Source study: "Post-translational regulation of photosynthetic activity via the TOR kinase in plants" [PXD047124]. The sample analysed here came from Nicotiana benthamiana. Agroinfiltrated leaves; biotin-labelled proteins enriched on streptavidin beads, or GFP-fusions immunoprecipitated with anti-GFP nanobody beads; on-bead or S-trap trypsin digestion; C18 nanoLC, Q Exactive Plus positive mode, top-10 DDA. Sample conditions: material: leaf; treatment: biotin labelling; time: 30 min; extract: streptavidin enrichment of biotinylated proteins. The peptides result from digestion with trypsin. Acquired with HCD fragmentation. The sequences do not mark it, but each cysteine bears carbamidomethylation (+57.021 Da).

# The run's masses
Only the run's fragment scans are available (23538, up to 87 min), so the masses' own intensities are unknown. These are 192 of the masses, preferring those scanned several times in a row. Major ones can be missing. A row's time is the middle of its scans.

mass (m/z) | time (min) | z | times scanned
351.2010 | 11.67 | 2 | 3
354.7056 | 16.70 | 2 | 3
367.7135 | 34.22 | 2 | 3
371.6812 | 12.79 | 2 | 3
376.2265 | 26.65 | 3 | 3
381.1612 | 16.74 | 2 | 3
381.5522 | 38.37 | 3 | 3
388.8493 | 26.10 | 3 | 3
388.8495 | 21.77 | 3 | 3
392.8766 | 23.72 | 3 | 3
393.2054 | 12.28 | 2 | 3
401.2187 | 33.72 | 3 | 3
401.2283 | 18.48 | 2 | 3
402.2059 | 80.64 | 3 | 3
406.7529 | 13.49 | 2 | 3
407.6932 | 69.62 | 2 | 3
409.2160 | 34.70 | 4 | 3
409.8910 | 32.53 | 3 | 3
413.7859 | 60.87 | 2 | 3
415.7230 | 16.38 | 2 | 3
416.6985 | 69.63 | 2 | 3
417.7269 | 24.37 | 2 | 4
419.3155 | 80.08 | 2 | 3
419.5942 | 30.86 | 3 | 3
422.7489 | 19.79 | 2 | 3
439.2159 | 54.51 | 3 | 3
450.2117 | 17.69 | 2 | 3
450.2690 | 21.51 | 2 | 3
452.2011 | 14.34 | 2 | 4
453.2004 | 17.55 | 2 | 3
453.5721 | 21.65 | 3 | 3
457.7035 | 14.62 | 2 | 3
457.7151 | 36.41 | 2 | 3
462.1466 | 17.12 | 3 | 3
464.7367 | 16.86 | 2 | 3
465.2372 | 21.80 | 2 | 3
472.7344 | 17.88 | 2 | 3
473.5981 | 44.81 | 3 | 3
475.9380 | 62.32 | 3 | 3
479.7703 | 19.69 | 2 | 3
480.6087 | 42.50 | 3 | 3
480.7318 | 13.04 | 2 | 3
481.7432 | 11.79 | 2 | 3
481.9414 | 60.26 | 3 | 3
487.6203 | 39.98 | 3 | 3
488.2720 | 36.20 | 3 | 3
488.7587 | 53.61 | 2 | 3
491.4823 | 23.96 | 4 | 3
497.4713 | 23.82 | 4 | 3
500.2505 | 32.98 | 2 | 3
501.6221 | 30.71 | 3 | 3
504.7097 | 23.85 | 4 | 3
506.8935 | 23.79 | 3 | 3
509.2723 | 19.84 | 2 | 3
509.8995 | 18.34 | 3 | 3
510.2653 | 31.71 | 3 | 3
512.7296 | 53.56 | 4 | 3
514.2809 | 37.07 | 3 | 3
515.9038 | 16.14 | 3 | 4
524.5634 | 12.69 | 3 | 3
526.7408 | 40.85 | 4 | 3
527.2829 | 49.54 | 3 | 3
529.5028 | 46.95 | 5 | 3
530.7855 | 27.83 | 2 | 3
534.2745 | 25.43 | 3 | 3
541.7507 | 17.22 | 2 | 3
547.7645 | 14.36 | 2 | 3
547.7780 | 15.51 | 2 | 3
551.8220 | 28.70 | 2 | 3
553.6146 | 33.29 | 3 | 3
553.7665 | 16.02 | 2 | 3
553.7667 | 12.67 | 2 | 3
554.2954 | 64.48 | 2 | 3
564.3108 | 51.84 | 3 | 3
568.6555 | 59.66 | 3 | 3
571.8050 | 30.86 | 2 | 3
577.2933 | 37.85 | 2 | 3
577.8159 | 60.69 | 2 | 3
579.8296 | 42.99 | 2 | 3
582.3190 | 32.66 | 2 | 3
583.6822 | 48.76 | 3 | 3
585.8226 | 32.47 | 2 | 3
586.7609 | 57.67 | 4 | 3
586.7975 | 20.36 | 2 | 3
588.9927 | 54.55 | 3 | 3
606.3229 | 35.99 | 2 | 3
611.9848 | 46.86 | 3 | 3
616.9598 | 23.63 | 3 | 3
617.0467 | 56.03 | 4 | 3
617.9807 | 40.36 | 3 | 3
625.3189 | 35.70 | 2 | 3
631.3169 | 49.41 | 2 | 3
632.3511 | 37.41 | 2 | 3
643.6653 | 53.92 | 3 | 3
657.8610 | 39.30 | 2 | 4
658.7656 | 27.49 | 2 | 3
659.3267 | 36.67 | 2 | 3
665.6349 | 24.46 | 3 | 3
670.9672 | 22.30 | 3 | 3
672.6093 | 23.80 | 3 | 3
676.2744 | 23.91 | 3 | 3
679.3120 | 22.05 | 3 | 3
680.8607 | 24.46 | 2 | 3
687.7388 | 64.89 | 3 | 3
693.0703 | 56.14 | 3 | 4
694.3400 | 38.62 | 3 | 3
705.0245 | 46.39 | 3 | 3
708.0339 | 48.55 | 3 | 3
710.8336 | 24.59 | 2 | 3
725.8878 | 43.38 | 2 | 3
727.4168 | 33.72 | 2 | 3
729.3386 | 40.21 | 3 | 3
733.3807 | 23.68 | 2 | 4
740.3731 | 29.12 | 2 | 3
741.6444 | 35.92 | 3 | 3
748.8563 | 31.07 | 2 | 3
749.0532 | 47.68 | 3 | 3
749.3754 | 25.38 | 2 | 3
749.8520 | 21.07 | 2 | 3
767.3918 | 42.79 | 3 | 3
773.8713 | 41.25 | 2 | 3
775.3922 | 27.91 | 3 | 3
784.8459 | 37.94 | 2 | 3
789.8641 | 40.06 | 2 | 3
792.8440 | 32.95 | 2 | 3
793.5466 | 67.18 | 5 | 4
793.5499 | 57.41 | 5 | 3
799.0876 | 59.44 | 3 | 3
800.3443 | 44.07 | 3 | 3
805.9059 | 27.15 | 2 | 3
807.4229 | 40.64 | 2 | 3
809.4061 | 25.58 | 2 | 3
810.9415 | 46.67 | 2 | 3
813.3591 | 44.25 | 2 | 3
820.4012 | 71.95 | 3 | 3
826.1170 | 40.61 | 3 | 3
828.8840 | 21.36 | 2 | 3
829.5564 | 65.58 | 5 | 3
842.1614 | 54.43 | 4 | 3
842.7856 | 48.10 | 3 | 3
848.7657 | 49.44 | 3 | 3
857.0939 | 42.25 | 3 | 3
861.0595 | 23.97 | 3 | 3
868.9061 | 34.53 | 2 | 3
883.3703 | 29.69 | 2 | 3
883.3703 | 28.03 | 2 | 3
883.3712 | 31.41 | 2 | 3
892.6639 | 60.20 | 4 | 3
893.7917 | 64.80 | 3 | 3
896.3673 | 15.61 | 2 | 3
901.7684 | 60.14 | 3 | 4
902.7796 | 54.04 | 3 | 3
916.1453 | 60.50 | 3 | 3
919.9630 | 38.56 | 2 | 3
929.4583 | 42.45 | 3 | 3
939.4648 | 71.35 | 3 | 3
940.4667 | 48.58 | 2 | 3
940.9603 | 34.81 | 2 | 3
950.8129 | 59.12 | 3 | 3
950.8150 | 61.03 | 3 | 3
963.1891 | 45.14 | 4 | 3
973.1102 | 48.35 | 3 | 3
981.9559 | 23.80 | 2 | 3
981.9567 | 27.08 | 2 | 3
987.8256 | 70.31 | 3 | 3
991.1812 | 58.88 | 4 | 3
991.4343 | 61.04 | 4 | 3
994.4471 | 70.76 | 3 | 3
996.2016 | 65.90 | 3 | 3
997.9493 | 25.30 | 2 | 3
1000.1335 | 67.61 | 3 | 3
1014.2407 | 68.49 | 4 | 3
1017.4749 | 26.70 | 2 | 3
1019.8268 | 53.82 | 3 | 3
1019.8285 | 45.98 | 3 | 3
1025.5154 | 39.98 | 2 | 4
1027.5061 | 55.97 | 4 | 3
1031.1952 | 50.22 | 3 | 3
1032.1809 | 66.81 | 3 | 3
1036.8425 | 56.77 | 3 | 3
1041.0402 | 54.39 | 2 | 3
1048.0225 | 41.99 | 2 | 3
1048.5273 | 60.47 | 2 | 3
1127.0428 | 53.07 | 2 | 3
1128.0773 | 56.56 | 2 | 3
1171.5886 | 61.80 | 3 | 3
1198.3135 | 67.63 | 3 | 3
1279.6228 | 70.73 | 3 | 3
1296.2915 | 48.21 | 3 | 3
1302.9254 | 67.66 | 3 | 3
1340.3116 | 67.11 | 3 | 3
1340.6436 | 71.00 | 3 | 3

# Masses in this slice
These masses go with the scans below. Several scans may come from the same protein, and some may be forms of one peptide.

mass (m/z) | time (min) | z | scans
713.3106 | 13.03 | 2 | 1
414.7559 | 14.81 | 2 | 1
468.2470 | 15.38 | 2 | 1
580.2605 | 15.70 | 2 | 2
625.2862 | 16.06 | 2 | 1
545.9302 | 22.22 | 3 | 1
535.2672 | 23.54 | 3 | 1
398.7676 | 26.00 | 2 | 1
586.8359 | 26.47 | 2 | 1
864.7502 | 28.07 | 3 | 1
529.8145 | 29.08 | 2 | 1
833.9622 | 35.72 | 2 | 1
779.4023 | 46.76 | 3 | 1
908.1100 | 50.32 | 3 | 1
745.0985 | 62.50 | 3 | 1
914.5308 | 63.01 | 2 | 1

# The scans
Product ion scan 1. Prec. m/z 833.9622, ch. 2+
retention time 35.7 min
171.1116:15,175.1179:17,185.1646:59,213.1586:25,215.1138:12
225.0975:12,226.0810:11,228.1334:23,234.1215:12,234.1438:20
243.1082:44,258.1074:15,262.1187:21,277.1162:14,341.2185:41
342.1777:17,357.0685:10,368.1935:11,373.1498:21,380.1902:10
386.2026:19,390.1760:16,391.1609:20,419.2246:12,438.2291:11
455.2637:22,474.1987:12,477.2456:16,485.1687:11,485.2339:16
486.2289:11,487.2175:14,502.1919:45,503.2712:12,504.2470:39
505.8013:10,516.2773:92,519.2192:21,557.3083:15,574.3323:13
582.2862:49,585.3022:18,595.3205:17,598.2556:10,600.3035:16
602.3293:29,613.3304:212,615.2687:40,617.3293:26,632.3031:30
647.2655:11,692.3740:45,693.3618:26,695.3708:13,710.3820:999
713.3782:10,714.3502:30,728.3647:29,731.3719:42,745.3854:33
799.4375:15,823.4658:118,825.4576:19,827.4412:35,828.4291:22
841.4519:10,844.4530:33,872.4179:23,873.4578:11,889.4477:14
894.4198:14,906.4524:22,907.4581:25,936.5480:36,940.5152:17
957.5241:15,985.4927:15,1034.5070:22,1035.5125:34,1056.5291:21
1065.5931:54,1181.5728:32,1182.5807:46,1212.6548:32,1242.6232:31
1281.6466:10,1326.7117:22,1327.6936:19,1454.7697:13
Hits: {"LVQNFELLPPPGQSK": "almost certain"}
Peaks accounted for:
ion	m/z
a2	185.1646
b2	213.1586
internal QN-CO	215.1138
internal VQ	228.1334
internal NF-CO	234.1215
y2	234.1438
internal QN	243.1082
internal NF	262.1187
internal FE	277.1162
b3	341.2185
internal VQN	342.1777
internal NFE-H2O	373.1498
internal PPGQ	380.1902
internal QNF	390.1760
internal NFE	391.1609
y4	419.2246
b4-NH3	438.2291
b4	455.2637
internal PPPGQ	477.2456
internal NFEL	504.2470
y5	516.2773
internal QNFE	519.2192
a5	574.3323
b5-NH3	585.3022
y6-H2O	595.3205
b5	602.3293
y6	613.3304
y7-H2O	692.3740
y7-NH3	693.3618
y7	710.3820
b6-NH3	714.3502
b6	731.3719
y8	823.4658
precursor-NH3 2+	825.4576
b7	844.4530
y9	936.5480
b8-NH3	940.5152
y10	1065.5931
y11	1212.6548
y12	1326.7117
y13	1454.7697

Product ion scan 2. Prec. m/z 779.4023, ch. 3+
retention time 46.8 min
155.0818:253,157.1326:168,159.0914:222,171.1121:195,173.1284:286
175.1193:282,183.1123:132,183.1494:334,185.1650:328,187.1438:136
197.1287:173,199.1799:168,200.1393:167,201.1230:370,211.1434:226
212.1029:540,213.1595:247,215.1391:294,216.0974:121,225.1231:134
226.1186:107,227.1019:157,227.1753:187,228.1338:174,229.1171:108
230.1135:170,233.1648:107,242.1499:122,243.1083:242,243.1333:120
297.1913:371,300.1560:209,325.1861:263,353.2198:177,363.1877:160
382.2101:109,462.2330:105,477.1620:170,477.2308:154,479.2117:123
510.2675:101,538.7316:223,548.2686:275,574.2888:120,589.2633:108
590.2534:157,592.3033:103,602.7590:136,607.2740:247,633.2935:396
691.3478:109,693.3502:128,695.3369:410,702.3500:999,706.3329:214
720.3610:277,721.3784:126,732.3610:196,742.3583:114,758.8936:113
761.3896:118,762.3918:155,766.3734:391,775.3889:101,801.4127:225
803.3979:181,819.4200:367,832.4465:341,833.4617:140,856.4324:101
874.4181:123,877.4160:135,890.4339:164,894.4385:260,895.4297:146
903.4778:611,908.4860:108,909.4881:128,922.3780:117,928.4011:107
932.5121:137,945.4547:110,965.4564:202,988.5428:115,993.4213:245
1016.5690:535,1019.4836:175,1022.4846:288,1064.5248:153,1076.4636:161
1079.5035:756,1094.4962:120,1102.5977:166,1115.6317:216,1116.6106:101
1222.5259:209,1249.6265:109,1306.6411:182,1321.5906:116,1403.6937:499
Hits: {"QSYDLIVLPGGLGGAQAFANSEK with an M+1 precursor": "almost certain"}
Peaks accounted for:
ion	m/z
internal PGG	212.1029
b2	216.0974
internal GGL	228.1338
y4-H2O 2+	230.1135
internal LPGG	325.1861
y3	363.1877
internal PGGLG	382.2101
b4-NH3	477.1620
y4	477.2308
internal SYDL	479.2117
y5	548.2686
b5-H2O	589.2633
b5-NH3	590.2534
b5	607.2740
y15-H2O 2+	693.3502
y6	695.3369
y15 2+	702.3500
b6	720.3610
y16 2+	758.8936
y7	766.3734
b7-H2O	801.4127
b7	819.4200
y8-NH3	877.4160
y8	894.4385
b8	932.5121
y10	1022.4846
y11	1079.5035
y13	1249.6265
y14	1306.6411
y15	1403.6937

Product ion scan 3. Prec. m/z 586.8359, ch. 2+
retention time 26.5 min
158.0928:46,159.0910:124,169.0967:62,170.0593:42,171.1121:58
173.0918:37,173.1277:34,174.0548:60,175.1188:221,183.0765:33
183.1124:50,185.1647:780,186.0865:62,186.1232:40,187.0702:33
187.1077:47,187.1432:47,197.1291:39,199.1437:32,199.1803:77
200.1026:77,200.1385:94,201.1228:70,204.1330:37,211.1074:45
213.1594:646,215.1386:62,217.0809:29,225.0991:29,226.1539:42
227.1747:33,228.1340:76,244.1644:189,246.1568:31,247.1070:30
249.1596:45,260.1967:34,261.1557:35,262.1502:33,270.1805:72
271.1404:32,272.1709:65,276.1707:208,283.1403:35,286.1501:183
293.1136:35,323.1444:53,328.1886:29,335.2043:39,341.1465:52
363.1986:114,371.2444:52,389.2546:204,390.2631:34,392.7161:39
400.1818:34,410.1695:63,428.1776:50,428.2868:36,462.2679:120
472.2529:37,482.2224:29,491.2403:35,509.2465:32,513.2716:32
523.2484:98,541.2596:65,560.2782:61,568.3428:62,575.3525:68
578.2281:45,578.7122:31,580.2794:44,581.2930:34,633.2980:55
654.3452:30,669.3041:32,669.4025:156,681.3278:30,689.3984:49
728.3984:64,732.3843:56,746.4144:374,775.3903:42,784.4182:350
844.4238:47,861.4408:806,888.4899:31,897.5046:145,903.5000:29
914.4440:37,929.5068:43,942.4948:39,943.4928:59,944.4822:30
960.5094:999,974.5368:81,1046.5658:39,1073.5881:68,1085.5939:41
Hits: {"VLVDGNLVTSR": "almost certain"}
Peaks accounted for:
ion	m/z
y1-NH3	158.0928
internal VT-CO	173.1277
y1	175.1188
internal VT-H2O	183.1124
a2	185.1647
internal NL-CO	200.1385
internal VT	201.1228
b2	213.1594
internal NL	228.1340
y2	262.1502
internal LVD	328.1886
y3	363.1986
internal DGNL	400.1818
y4	462.2679
y5	575.3525
b6-NH3	581.2930
y6	689.3984
y7-H2O	728.3984
y7	746.4144
y8	861.4408
y9-H2O	942.4948
y9	960.5094
y10	1073.5881

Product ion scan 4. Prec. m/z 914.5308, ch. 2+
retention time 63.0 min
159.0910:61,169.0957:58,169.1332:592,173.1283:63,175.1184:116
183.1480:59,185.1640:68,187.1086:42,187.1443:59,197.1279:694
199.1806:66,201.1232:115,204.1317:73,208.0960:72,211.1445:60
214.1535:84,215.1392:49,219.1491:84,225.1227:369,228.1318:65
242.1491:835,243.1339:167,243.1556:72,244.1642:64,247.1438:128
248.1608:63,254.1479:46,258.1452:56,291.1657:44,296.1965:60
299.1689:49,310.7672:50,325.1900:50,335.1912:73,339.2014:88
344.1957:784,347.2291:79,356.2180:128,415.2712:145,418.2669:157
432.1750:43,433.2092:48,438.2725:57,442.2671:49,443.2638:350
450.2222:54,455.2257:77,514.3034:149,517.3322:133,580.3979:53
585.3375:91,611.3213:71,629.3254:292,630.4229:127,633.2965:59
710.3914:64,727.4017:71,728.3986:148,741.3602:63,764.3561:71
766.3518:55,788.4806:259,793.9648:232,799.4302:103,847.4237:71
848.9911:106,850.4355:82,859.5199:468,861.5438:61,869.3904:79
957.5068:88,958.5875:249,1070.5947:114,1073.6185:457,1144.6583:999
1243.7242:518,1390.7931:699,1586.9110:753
Hits: {"IQPVFVADVASAIVASLK": "almost certain"}
Peaks accounted for:
ion	m/z
internal PV-CO	169.1332
internal SL-CO	173.1283
internal PV	197.1279
internal SL	201.1232
a2	214.1535
internal VF-CO	219.1491
b2-NH3	225.1227
b2	242.1491
internal VF	247.1438
internal VAS	258.1452
b3	339.2014
internal PVF	344.1957
y3	347.2291
y4	418.2669
internal FVAD	433.2092
b4	438.2725
internal PVFV	443.2638
internal PVFVA	514.3034
y5	517.3322
b5	585.3375
internal PVFVAD	629.3254
y6	630.4229
y8	788.4806
y16 2+	793.9648
y17-H2O 2+	848.9911
y9	859.5199
y10	958.5875
y11	1073.6185
y12	1144.6583
y13	1243.7242
y14	1390.7931
y16	1586.9110

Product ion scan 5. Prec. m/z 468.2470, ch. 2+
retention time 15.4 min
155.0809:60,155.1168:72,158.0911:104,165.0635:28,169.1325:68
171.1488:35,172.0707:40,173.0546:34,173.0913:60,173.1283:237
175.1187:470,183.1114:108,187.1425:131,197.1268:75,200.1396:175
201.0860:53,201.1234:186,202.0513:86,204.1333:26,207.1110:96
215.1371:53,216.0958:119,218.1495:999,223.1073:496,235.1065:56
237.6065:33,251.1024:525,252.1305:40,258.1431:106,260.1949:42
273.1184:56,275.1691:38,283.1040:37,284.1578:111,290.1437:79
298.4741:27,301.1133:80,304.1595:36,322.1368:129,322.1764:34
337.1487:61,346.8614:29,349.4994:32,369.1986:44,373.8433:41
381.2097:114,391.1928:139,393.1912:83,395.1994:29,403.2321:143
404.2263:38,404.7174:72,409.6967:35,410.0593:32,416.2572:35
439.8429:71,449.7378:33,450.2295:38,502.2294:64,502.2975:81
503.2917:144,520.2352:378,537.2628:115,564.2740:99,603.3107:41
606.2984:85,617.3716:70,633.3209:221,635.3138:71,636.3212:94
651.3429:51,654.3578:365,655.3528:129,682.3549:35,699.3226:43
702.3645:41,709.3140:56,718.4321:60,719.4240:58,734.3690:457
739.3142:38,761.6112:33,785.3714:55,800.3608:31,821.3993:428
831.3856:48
Hits: {"LSTLETDR with an M+1 precursor": "almost certain"}
Peaks accounted for:
ion	m/z
y1-NH3	158.0911
a2	173.1283
y1	175.1187
b2-H2O	183.1114
b2	201.1234
y2-NH3	273.1184
b3-H2O	284.1578
y2	290.1437
y3	391.1928
y4-H2O	502.2294
y4	520.2352
y5	633.3209
y6	734.3690
y7	821.3993

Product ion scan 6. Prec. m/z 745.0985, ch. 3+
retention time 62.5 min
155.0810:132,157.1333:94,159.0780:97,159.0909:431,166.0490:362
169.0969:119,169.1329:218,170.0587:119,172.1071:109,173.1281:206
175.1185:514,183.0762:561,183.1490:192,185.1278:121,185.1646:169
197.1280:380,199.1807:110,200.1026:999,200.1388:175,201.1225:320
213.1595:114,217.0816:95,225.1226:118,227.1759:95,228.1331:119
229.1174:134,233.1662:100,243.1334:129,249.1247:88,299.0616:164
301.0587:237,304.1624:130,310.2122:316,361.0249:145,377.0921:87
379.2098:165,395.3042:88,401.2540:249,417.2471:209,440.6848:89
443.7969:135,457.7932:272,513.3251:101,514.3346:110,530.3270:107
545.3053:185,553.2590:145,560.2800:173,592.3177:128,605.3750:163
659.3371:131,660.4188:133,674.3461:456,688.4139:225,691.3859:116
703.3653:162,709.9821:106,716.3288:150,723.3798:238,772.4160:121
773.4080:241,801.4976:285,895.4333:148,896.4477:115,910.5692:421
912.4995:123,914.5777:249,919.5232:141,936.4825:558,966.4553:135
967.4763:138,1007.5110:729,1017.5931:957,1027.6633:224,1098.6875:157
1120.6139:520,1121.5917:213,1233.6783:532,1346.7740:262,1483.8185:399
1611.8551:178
Hits: {"AQPVLLQHLLLAYVEQLER": "almost certain"}
Peaks accounted for:
ion	m/z
internal LA-CO	157.1333
internal PV-CO	169.1329
a2	172.1071
y1	175.1185
b2-NH3	183.0762
internal LA	185.1278
internal VL-CO	185.1646
internal PV	197.1280
internal LL-CO	199.1807
b2	200.1026
internal VE-CO	201.1225
internal VL	213.1595
internal LE-H2O	225.1226
internal LL	227.1759
internal VE	229.1174
internal LE	243.1334
y2	304.1624
internal PVL	310.2122
internal LQH	379.2098
y3	417.2471
y4	545.3053
b6-NH3	605.3750
y5	674.3461
internal PVLLQH	688.4139
y6	773.4080
y15 2+	919.5232
y7	936.4825
y8	1007.5110
y17 2+	1017.5931
y9	1120.6139
y10	1233.6783
y11	1346.7740
y12	1483.8185
y13	1611.8551

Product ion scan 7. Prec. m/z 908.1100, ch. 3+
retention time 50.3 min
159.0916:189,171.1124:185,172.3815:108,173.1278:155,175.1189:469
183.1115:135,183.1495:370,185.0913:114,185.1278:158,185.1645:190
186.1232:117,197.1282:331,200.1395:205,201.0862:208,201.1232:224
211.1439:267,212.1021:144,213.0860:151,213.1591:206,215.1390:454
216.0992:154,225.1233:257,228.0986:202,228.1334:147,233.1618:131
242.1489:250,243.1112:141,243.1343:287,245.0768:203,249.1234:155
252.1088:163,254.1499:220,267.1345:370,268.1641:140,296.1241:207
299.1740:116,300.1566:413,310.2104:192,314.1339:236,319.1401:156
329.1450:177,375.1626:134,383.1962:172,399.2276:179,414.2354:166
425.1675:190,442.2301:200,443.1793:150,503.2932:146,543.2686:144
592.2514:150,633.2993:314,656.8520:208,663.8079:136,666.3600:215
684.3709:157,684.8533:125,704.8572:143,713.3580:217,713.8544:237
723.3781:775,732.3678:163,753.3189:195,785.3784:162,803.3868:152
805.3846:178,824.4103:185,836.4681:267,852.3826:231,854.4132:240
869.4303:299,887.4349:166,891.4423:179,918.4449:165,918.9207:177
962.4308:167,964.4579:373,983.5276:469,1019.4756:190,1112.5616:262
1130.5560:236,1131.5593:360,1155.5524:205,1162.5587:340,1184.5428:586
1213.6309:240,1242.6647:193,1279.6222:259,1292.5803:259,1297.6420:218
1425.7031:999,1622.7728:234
Hits: {"LGVEN(deam)GANLAEDIPDTEFLGYNTLR": "more likely than not", "LGVENGAN(deam)LAEDIPDTEFLGYNTLR": "less likely"}
Peaks accounted for (best match):
ion	m/z
b2	171.1124
y1	175.1189
y3-H2O 2+	186.1232
internal GAN	243.1112
internal PDT-H2O	296.1241
internal ANL	299.1740
internal PDT	314.1339
b4	399.2276
internal PDTE	443.1793
y4	503.2932
y5	666.3600
y12 2+	713.3580
y12 2+ isotope	713.8544
y6	723.3781
y7	836.4681
b9	869.4303
y16-H2O 2+	918.4449
y16-NH3 2+	918.9207
y8	983.5276
y9	1112.5616
y21 2+	1162.5587
b12	1184.5428
y10	1213.6309
b13-H2O	1279.6222
b13	1297.6420
y12	1425.7031

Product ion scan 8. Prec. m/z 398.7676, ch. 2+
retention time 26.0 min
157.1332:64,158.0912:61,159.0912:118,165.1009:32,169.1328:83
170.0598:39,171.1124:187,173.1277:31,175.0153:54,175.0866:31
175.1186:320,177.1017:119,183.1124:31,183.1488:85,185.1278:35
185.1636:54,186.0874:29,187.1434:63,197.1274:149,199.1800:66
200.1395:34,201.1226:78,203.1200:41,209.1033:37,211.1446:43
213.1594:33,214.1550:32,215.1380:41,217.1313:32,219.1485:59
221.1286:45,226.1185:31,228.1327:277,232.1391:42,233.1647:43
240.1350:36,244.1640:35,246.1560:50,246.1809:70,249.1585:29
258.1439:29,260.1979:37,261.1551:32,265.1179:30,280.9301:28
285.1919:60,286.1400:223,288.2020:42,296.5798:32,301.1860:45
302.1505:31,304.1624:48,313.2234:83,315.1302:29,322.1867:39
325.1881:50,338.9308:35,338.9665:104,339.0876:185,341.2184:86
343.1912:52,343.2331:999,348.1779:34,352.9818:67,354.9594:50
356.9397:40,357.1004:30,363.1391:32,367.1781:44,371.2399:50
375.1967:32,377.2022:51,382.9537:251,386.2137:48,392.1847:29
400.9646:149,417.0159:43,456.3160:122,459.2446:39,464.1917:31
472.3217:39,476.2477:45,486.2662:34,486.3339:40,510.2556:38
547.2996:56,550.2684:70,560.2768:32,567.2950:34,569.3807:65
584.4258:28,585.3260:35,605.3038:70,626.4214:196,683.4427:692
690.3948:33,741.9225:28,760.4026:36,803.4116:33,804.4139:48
Hits: {"IGGIIPVK": "almost certain"}
Peaks accounted for:
ion	m/z
b2	171.1124
a3	200.1395
b3	228.1327
y2	246.1809
a4	313.2234
b4	341.2184
y3	343.2331
y4	456.3160
y6	626.4214
y7	683.4427

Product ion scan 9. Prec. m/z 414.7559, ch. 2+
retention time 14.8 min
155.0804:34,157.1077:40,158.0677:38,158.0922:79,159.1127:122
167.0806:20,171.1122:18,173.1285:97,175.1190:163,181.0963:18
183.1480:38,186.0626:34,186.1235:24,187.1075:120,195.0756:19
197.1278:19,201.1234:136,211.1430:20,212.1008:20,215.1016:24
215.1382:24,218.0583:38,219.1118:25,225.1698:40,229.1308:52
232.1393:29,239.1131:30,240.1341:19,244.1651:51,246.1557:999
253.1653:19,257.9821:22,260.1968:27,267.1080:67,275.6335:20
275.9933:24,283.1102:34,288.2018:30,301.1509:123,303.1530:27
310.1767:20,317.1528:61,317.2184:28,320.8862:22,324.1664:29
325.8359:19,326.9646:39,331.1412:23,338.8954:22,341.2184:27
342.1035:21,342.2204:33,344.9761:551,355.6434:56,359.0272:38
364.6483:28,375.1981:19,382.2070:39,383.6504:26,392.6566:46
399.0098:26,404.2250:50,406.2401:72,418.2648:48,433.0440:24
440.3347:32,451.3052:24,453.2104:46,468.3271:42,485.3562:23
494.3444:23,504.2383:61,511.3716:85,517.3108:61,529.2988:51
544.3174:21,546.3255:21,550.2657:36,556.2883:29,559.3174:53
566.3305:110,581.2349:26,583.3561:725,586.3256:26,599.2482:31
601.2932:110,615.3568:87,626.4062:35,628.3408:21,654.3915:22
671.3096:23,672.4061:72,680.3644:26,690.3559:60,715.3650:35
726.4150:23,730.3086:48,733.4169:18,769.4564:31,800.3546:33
Hits: {"RIVVDAR": "almost certain"}
Peaks accounted for:
ion	m/z
y1-H2O	157.1077
y1-NH3	158.0922
y1	175.1190
y2-NH3	229.1308
y2	246.1557
b2-NH3	253.1653
precursor-NH3 2+	406.2401
a4	440.3347
b4-NH3	451.3052
b4	468.3271
y5	559.3174
b5-NH3	566.3305
b5	583.3561
b6	654.3915
y6	672.4061

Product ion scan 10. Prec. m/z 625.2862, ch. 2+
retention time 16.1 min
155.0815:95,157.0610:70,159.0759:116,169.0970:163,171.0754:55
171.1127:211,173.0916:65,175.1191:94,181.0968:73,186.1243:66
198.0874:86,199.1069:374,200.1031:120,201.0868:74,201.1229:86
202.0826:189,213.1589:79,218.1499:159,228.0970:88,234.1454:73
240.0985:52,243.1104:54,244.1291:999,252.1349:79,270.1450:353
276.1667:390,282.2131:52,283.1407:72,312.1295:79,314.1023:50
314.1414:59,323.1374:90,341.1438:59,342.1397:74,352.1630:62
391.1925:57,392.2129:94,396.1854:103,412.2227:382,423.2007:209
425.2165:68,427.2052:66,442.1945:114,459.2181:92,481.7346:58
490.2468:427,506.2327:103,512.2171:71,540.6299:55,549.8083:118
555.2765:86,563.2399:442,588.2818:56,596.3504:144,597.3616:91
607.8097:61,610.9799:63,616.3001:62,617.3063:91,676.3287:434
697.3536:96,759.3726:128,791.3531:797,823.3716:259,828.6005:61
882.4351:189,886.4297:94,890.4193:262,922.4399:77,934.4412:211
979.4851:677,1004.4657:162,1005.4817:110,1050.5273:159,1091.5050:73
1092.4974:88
Hits: {"GTSNVDLGDDTR": "almost certain"}
Peaks accounted for:
ion	m/z
b2	159.0759
y1	175.1191
b3-H2O	228.0970
y2	276.1667
b4-H2O	342.1397
y3	391.1925
y7 2+	396.1854
b5-NH3	442.1945
b5	459.2181
y5	563.2399
y6	676.3287
y7	791.3531
y8	890.4193
y9	1004.4657
y10	1091.5050

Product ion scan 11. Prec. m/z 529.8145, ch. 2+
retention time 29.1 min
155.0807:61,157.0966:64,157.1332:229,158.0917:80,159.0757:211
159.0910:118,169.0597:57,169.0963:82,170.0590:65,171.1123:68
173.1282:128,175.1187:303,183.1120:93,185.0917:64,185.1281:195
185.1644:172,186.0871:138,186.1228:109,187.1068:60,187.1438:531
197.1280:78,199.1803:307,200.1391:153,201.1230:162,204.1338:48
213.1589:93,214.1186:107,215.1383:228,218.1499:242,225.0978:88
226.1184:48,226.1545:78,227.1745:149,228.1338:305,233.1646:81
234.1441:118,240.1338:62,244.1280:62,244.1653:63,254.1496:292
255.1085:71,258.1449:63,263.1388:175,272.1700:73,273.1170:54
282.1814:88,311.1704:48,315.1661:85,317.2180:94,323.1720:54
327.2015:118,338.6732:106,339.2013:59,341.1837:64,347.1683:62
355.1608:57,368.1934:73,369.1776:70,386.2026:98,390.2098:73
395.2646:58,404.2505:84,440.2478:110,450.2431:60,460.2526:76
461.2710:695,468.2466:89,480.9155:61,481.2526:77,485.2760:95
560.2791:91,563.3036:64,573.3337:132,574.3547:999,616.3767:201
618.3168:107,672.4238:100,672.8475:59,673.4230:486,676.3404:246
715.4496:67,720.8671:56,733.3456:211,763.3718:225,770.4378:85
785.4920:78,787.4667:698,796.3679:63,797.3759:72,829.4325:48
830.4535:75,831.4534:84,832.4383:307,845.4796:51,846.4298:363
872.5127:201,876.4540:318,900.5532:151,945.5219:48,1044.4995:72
Hits: {"GTLNVLGSVAK": "almost certain"}
Peaks accounted for:
ion	m/z
b2	159.0757
y2-H2O	200.1391
y2-NH3	201.1230
y2	218.1499
internal GSV-H2O	226.1184
internal LGS-H2O	240.1338
internal GSV	244.1280
a3	244.1653
b3-H2O	254.1496
internal LGS	258.1449
internal GSVA	315.1661
y3	317.2180
internal LNV	327.2015
b4-H2O	368.1934
b4-NH3	369.1776
b4	386.2026
y4	404.2505
y5	461.2710
b5-NH3	468.2466
b5	485.2760
y6	574.3547
y7	673.4230
y8-NH3	770.4378
y8	787.4667
y9	900.5532

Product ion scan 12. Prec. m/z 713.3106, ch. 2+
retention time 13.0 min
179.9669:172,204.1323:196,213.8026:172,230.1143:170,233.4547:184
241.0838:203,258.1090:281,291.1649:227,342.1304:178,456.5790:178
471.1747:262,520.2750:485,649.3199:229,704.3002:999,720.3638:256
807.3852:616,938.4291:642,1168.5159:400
Hits: {"QETEMSAEGTASGK": "almost certain"}
Peaks accounted for:
ion	m/z
y2	204.1323
a2	230.1143
b2-NH3	241.0838
b2	258.1090
y3	291.1649
b3-NH3	342.1304
b4-NH3	471.1747
y6	520.2750
y7	649.3199
precursor-H2O 2+	704.3002
y8	720.3638
y9	807.3852
y10	938.4291
y12	1168.5159

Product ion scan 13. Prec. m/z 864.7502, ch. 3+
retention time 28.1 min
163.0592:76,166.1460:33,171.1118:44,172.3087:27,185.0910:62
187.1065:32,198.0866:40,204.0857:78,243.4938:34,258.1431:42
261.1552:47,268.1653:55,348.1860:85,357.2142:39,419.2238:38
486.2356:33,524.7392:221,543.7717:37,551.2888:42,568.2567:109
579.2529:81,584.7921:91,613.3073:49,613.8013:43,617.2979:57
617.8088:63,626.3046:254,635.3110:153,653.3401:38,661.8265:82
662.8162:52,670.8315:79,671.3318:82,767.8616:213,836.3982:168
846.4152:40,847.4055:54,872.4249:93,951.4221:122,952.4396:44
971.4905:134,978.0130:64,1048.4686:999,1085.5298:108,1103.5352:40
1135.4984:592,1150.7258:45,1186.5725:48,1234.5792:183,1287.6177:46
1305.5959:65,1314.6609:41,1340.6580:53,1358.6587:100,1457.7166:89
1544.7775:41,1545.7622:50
Hits: {"ATLAGHTGYVNTTAVSPDGSLCASGGK": "almost certain"}
Peaks accounted for:
ion	m/z
internal AV	171.1118
internal SP	185.0910
y2-NH3	187.1065
internal AVS	258.1431
y3	261.1552
b3-H2O	268.1653
y4	348.1860
b4	357.2142
y5	419.2238
y11 2+	524.7392
b6	551.2888
y12 2+	568.2567
y6	579.2529
b12-H2O 2+	584.7921
b13-H2O 2+	635.3110
b14-H2O 2+	670.8315
b14-NH3 2+	671.3318
y9	836.3982
b9	872.4249
y10	951.4221
b10	971.4905
y11	1048.4686
b11	1085.5298
y12	1135.4984
b12	1186.5725
y13	1234.5792
b13	1287.6177
y14	1305.5959
b14-H2O	1340.6580
b14	1358.6587
b15	1457.7166
b16	1544.7775

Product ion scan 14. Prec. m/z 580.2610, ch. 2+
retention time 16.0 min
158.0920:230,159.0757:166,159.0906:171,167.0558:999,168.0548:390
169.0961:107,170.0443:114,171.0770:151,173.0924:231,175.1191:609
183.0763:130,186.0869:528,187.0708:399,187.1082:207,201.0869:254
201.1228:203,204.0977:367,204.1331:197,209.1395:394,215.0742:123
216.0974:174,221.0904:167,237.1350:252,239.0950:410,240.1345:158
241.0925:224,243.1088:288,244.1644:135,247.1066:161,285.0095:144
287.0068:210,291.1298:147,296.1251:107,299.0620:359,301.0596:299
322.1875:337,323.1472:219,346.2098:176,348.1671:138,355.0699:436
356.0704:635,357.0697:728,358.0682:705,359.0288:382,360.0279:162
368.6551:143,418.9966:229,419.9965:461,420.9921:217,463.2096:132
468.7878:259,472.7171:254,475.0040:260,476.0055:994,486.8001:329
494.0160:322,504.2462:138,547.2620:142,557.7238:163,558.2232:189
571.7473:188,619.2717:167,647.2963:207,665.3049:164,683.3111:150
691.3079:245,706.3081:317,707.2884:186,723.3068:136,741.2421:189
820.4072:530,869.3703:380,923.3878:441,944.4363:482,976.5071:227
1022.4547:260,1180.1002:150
Hits: {"HVEAN(deam)GNDFR": "about even", "HVEANGN(deam)DFR": "less likely"}
Peaks accounted for (best match):
ion	m/z
y1-NH3	158.0920
y1	175.1191
a2	209.1395
b2	237.1350
y2	322.1875
b3-H2O	348.1671
precursor-NH3 2+	571.7473
b7	723.3068
y8	923.3878
y9	1022.4547

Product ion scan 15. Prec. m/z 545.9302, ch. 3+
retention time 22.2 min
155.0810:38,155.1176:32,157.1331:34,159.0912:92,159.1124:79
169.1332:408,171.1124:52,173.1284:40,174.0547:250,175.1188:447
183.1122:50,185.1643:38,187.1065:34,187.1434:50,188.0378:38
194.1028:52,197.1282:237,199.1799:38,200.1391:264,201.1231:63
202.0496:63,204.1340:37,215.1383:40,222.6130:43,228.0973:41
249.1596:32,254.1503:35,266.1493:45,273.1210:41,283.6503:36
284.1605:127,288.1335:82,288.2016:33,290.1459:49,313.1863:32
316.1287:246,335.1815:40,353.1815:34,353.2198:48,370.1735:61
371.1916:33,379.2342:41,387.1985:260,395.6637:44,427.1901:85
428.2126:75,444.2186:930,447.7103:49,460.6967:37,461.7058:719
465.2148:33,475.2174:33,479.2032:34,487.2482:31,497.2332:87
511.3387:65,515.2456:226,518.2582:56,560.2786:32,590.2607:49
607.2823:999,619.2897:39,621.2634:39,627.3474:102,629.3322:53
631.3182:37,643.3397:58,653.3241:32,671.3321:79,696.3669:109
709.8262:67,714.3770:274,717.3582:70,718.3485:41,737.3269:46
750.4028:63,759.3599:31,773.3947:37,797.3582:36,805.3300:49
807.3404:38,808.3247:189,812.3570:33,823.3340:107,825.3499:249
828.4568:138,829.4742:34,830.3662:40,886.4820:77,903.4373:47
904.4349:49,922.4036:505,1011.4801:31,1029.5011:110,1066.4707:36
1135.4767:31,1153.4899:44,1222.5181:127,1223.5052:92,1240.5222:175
Hits: {"AKPVSSGSPW(diox)YGPDR": "highly likely"}
Peaks accounted for:
ion	m/z
internal GP	155.0810
imm(W)	159.0912
internal VS-CO	159.1124
internal PV-CO	169.1332
y1	175.1188
b2-NH3	183.1122
internal VS	187.1065
y3 2+	194.1028
internal PV	197.1282
b2	200.1391
y4 2+	222.6130
internal PVS-H2O	266.1493
y2-NH3	273.1210
internal PVS	284.1605
internal PW(diox)-CO	288.1335
y2	290.1459
internal PW(diox)	316.1287
y3-NH3	370.1735
internal PVSS	371.1916
b4-NH3	379.2342
y3	387.1985
y4-NH3	427.1901
internal PVSSG	428.2126
y4	444.2186
y7 2+	461.7058
internal PVSSGS	515.2456
y5-NH3	590.2607
y5	607.2823
b7	627.3474
b8-H2O	696.3669
y13-H2O 2+	709.8262
b8	714.3770
y6-H2O	807.3404
y6-NH3	808.3247
y6	825.3499
y7	922.4036
b10-H2O	1011.4801
b10	1029.5011
y10-H2O	1135.4767
y10	1153.4899
y11-H2O	1222.5181
y11-NH3	1223.5052
y11	1240.5222

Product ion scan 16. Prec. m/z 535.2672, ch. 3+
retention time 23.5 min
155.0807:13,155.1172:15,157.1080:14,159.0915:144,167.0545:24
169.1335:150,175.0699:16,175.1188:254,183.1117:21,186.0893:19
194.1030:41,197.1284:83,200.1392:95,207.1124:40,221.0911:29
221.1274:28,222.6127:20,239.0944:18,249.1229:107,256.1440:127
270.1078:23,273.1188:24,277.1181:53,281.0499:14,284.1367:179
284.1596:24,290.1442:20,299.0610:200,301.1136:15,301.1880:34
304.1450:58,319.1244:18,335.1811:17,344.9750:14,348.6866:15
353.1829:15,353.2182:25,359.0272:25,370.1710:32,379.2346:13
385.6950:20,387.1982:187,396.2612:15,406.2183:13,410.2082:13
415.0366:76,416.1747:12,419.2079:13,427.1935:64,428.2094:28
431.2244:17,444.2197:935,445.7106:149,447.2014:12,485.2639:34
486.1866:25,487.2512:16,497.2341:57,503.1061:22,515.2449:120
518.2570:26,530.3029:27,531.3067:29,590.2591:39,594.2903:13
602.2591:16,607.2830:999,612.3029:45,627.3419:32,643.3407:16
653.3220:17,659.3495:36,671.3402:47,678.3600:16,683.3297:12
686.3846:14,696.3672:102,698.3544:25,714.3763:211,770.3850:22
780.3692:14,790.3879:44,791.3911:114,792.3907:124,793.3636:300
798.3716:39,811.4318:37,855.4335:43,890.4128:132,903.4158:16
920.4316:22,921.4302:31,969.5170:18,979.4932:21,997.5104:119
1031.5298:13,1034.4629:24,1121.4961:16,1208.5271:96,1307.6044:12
Relative to scan 15, the neutral mass is about 31.99 Da lighter. Shared peaks include scan 15's b8, y1, y2, y3, y3 2+, y4, y4 2+ and y5. Shifted by that mass, divided by the ion's charge: that scan's b10 to 997.5104, y6 to 793.3636, y7 to 890.4128, y7 2+ to 445.7106, y10 to 1121.4961.
Hits: {"AKPVSSGSPWYGPDR": "almost certain"}
Peaks accounted for:
ion	m/z
internal GP	155.0807
y1-H2O	157.1080
imm(W)	159.0915
internal PV-CO	169.1335
internal SS	175.0699
y1	175.1188
b2-NH3	183.1117
y3 2+	194.1030
internal PV	197.1284
b2	200.1392
internal YG	221.0911
y4 2+	222.6127
internal PW-CO	256.1440
internal GPD	270.1078
y2-NH3	273.1188
internal PW	284.1367
internal PVS	284.1596
y2	290.1442
y5 2+	304.1450
internal SSGS	319.1244
b8-H2O 2+	348.6866
y3-NH3	370.1710
b4-NH3	379.2346
y3	387.1982
b4	396.2612
b9 2+	406.2183
y4-NH3	427.1935
y4	444.2197
y7 2+	445.7106
internal PWY	447.2014
internal PVSSGS	515.2449
y5-NH3	590.2591
y5	607.2830
b7	627.3419
a8	686.3846
b8-H2O	696.3672
b8	714.3763
y6	793.3636
b9	811.4318
y7	890.4128
a10	969.5170
b10-H2O	979.4932
b10	997.5104
y9	1034.4629
y10	1121.4961
y11	1208.5271
y12	1307.6044

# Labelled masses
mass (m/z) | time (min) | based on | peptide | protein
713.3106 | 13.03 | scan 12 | QETEMSAEGTASGK | a variant or close relative of Guanine nucleotide-binding protein subunit beta-like protein (A0A1U7WMC0)
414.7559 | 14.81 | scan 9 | RIVVDAR | 60S ribosomal protein L13a-4 (A0A1U7VGN7)
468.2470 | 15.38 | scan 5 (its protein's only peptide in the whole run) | LSTLETDR with an M+1 precursor | Uncharacterized protein LOC104215187 (A0A1U7V4X5) (rests on one peptide)
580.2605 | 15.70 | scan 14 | HVEAN(deam)GNDFR (only a guess) | trans-cinnamate 4-monooxygenase (A0A1U7VVJ8), if the peptide is right
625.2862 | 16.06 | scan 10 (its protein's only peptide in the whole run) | GTSNVDLGDDTR | Probable alanine--tRNA ligase, chloroplastic (A0A1U7W1I3) (rests on one peptide)
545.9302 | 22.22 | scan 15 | AKPVSSGSPW(diox)YGPDR | CAB16 (or a close relative)
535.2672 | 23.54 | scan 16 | AKPVSSGSPWYGPDR | CAB16 (or a close relative)
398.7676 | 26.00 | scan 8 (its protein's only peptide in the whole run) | IGGIIPVK | Probable plastid-lipid-associated protein 4, chloroplastic (A0A1U7W8A2) (rests on one peptide)
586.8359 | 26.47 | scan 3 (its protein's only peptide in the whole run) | VLVDGNLVTSR | a variant or close relative of Protein DJ-1 homolog B-like (A0A1U7VC80) (rests on one peptide)
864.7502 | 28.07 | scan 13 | ATLAGHTGYVNTTAVSPDGSLCASGGK | Guanine nucleotide-binding protein subunit beta-like protein (A0A1U7WMC0)
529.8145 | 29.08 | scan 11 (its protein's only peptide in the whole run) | GTLNVLGSVAK | Dihydroflavonol 4-reductase (A0A1U7Y7V5) (rests on one peptide)
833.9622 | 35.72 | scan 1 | LVQNFELLPPPGQSK | trans-cinnamate 4-monooxygenase (A0A1U7VVJ8)
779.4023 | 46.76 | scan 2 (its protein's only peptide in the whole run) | QSYDLIVLPGGLGGAQAFANSEK with an M+1 precursor | Protein DJ-1 homolog B-like (A0A1U7VC80) (rests on one peptide)
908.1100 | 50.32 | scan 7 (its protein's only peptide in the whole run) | LGVEN(deam)GANLAEDIPDTEFLGYNTLR (site uncertain) | Probable alanine--tRNA ligase, chloroplastic (A0A1U7W1I3) (rests on one peptide)
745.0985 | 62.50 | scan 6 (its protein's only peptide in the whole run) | AQPVLLQHLLLAYVEQLER | Argininosuccinate lyase, chloroplastic-like (A0A1U7XWD9) (rests on one peptide)
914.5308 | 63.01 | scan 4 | IQPVFVADVASAIVASLK | NADH dehydrogenase [ubiquinone] 1 alpha subcomplex subunit 9, mitochondrial-like (A0A1U7VQ10)

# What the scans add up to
- Scans 2 and 3: 2 peptides of Protein DJ-1 homolog B-like (LOC104217167, A0A1U7VC80, Nicotiana sylvestris) or of its close relatives.
- Scans 7 and 10: 2 peptides of Probable alanine--tRNA ligase, chloroplastic (LOC104219178, A0A1U7W1I3, Nicotiana sylvestris). These scans cover residues 272-283 and 542-566 of its 991 residues.
- Scans 12 and 13: 2 peptides of Guanine nucleotide-binding protein subunit beta-like protein (LOC104227796, A0A1U7WMC0, Nicotiana sylvestris) or of its close relatives.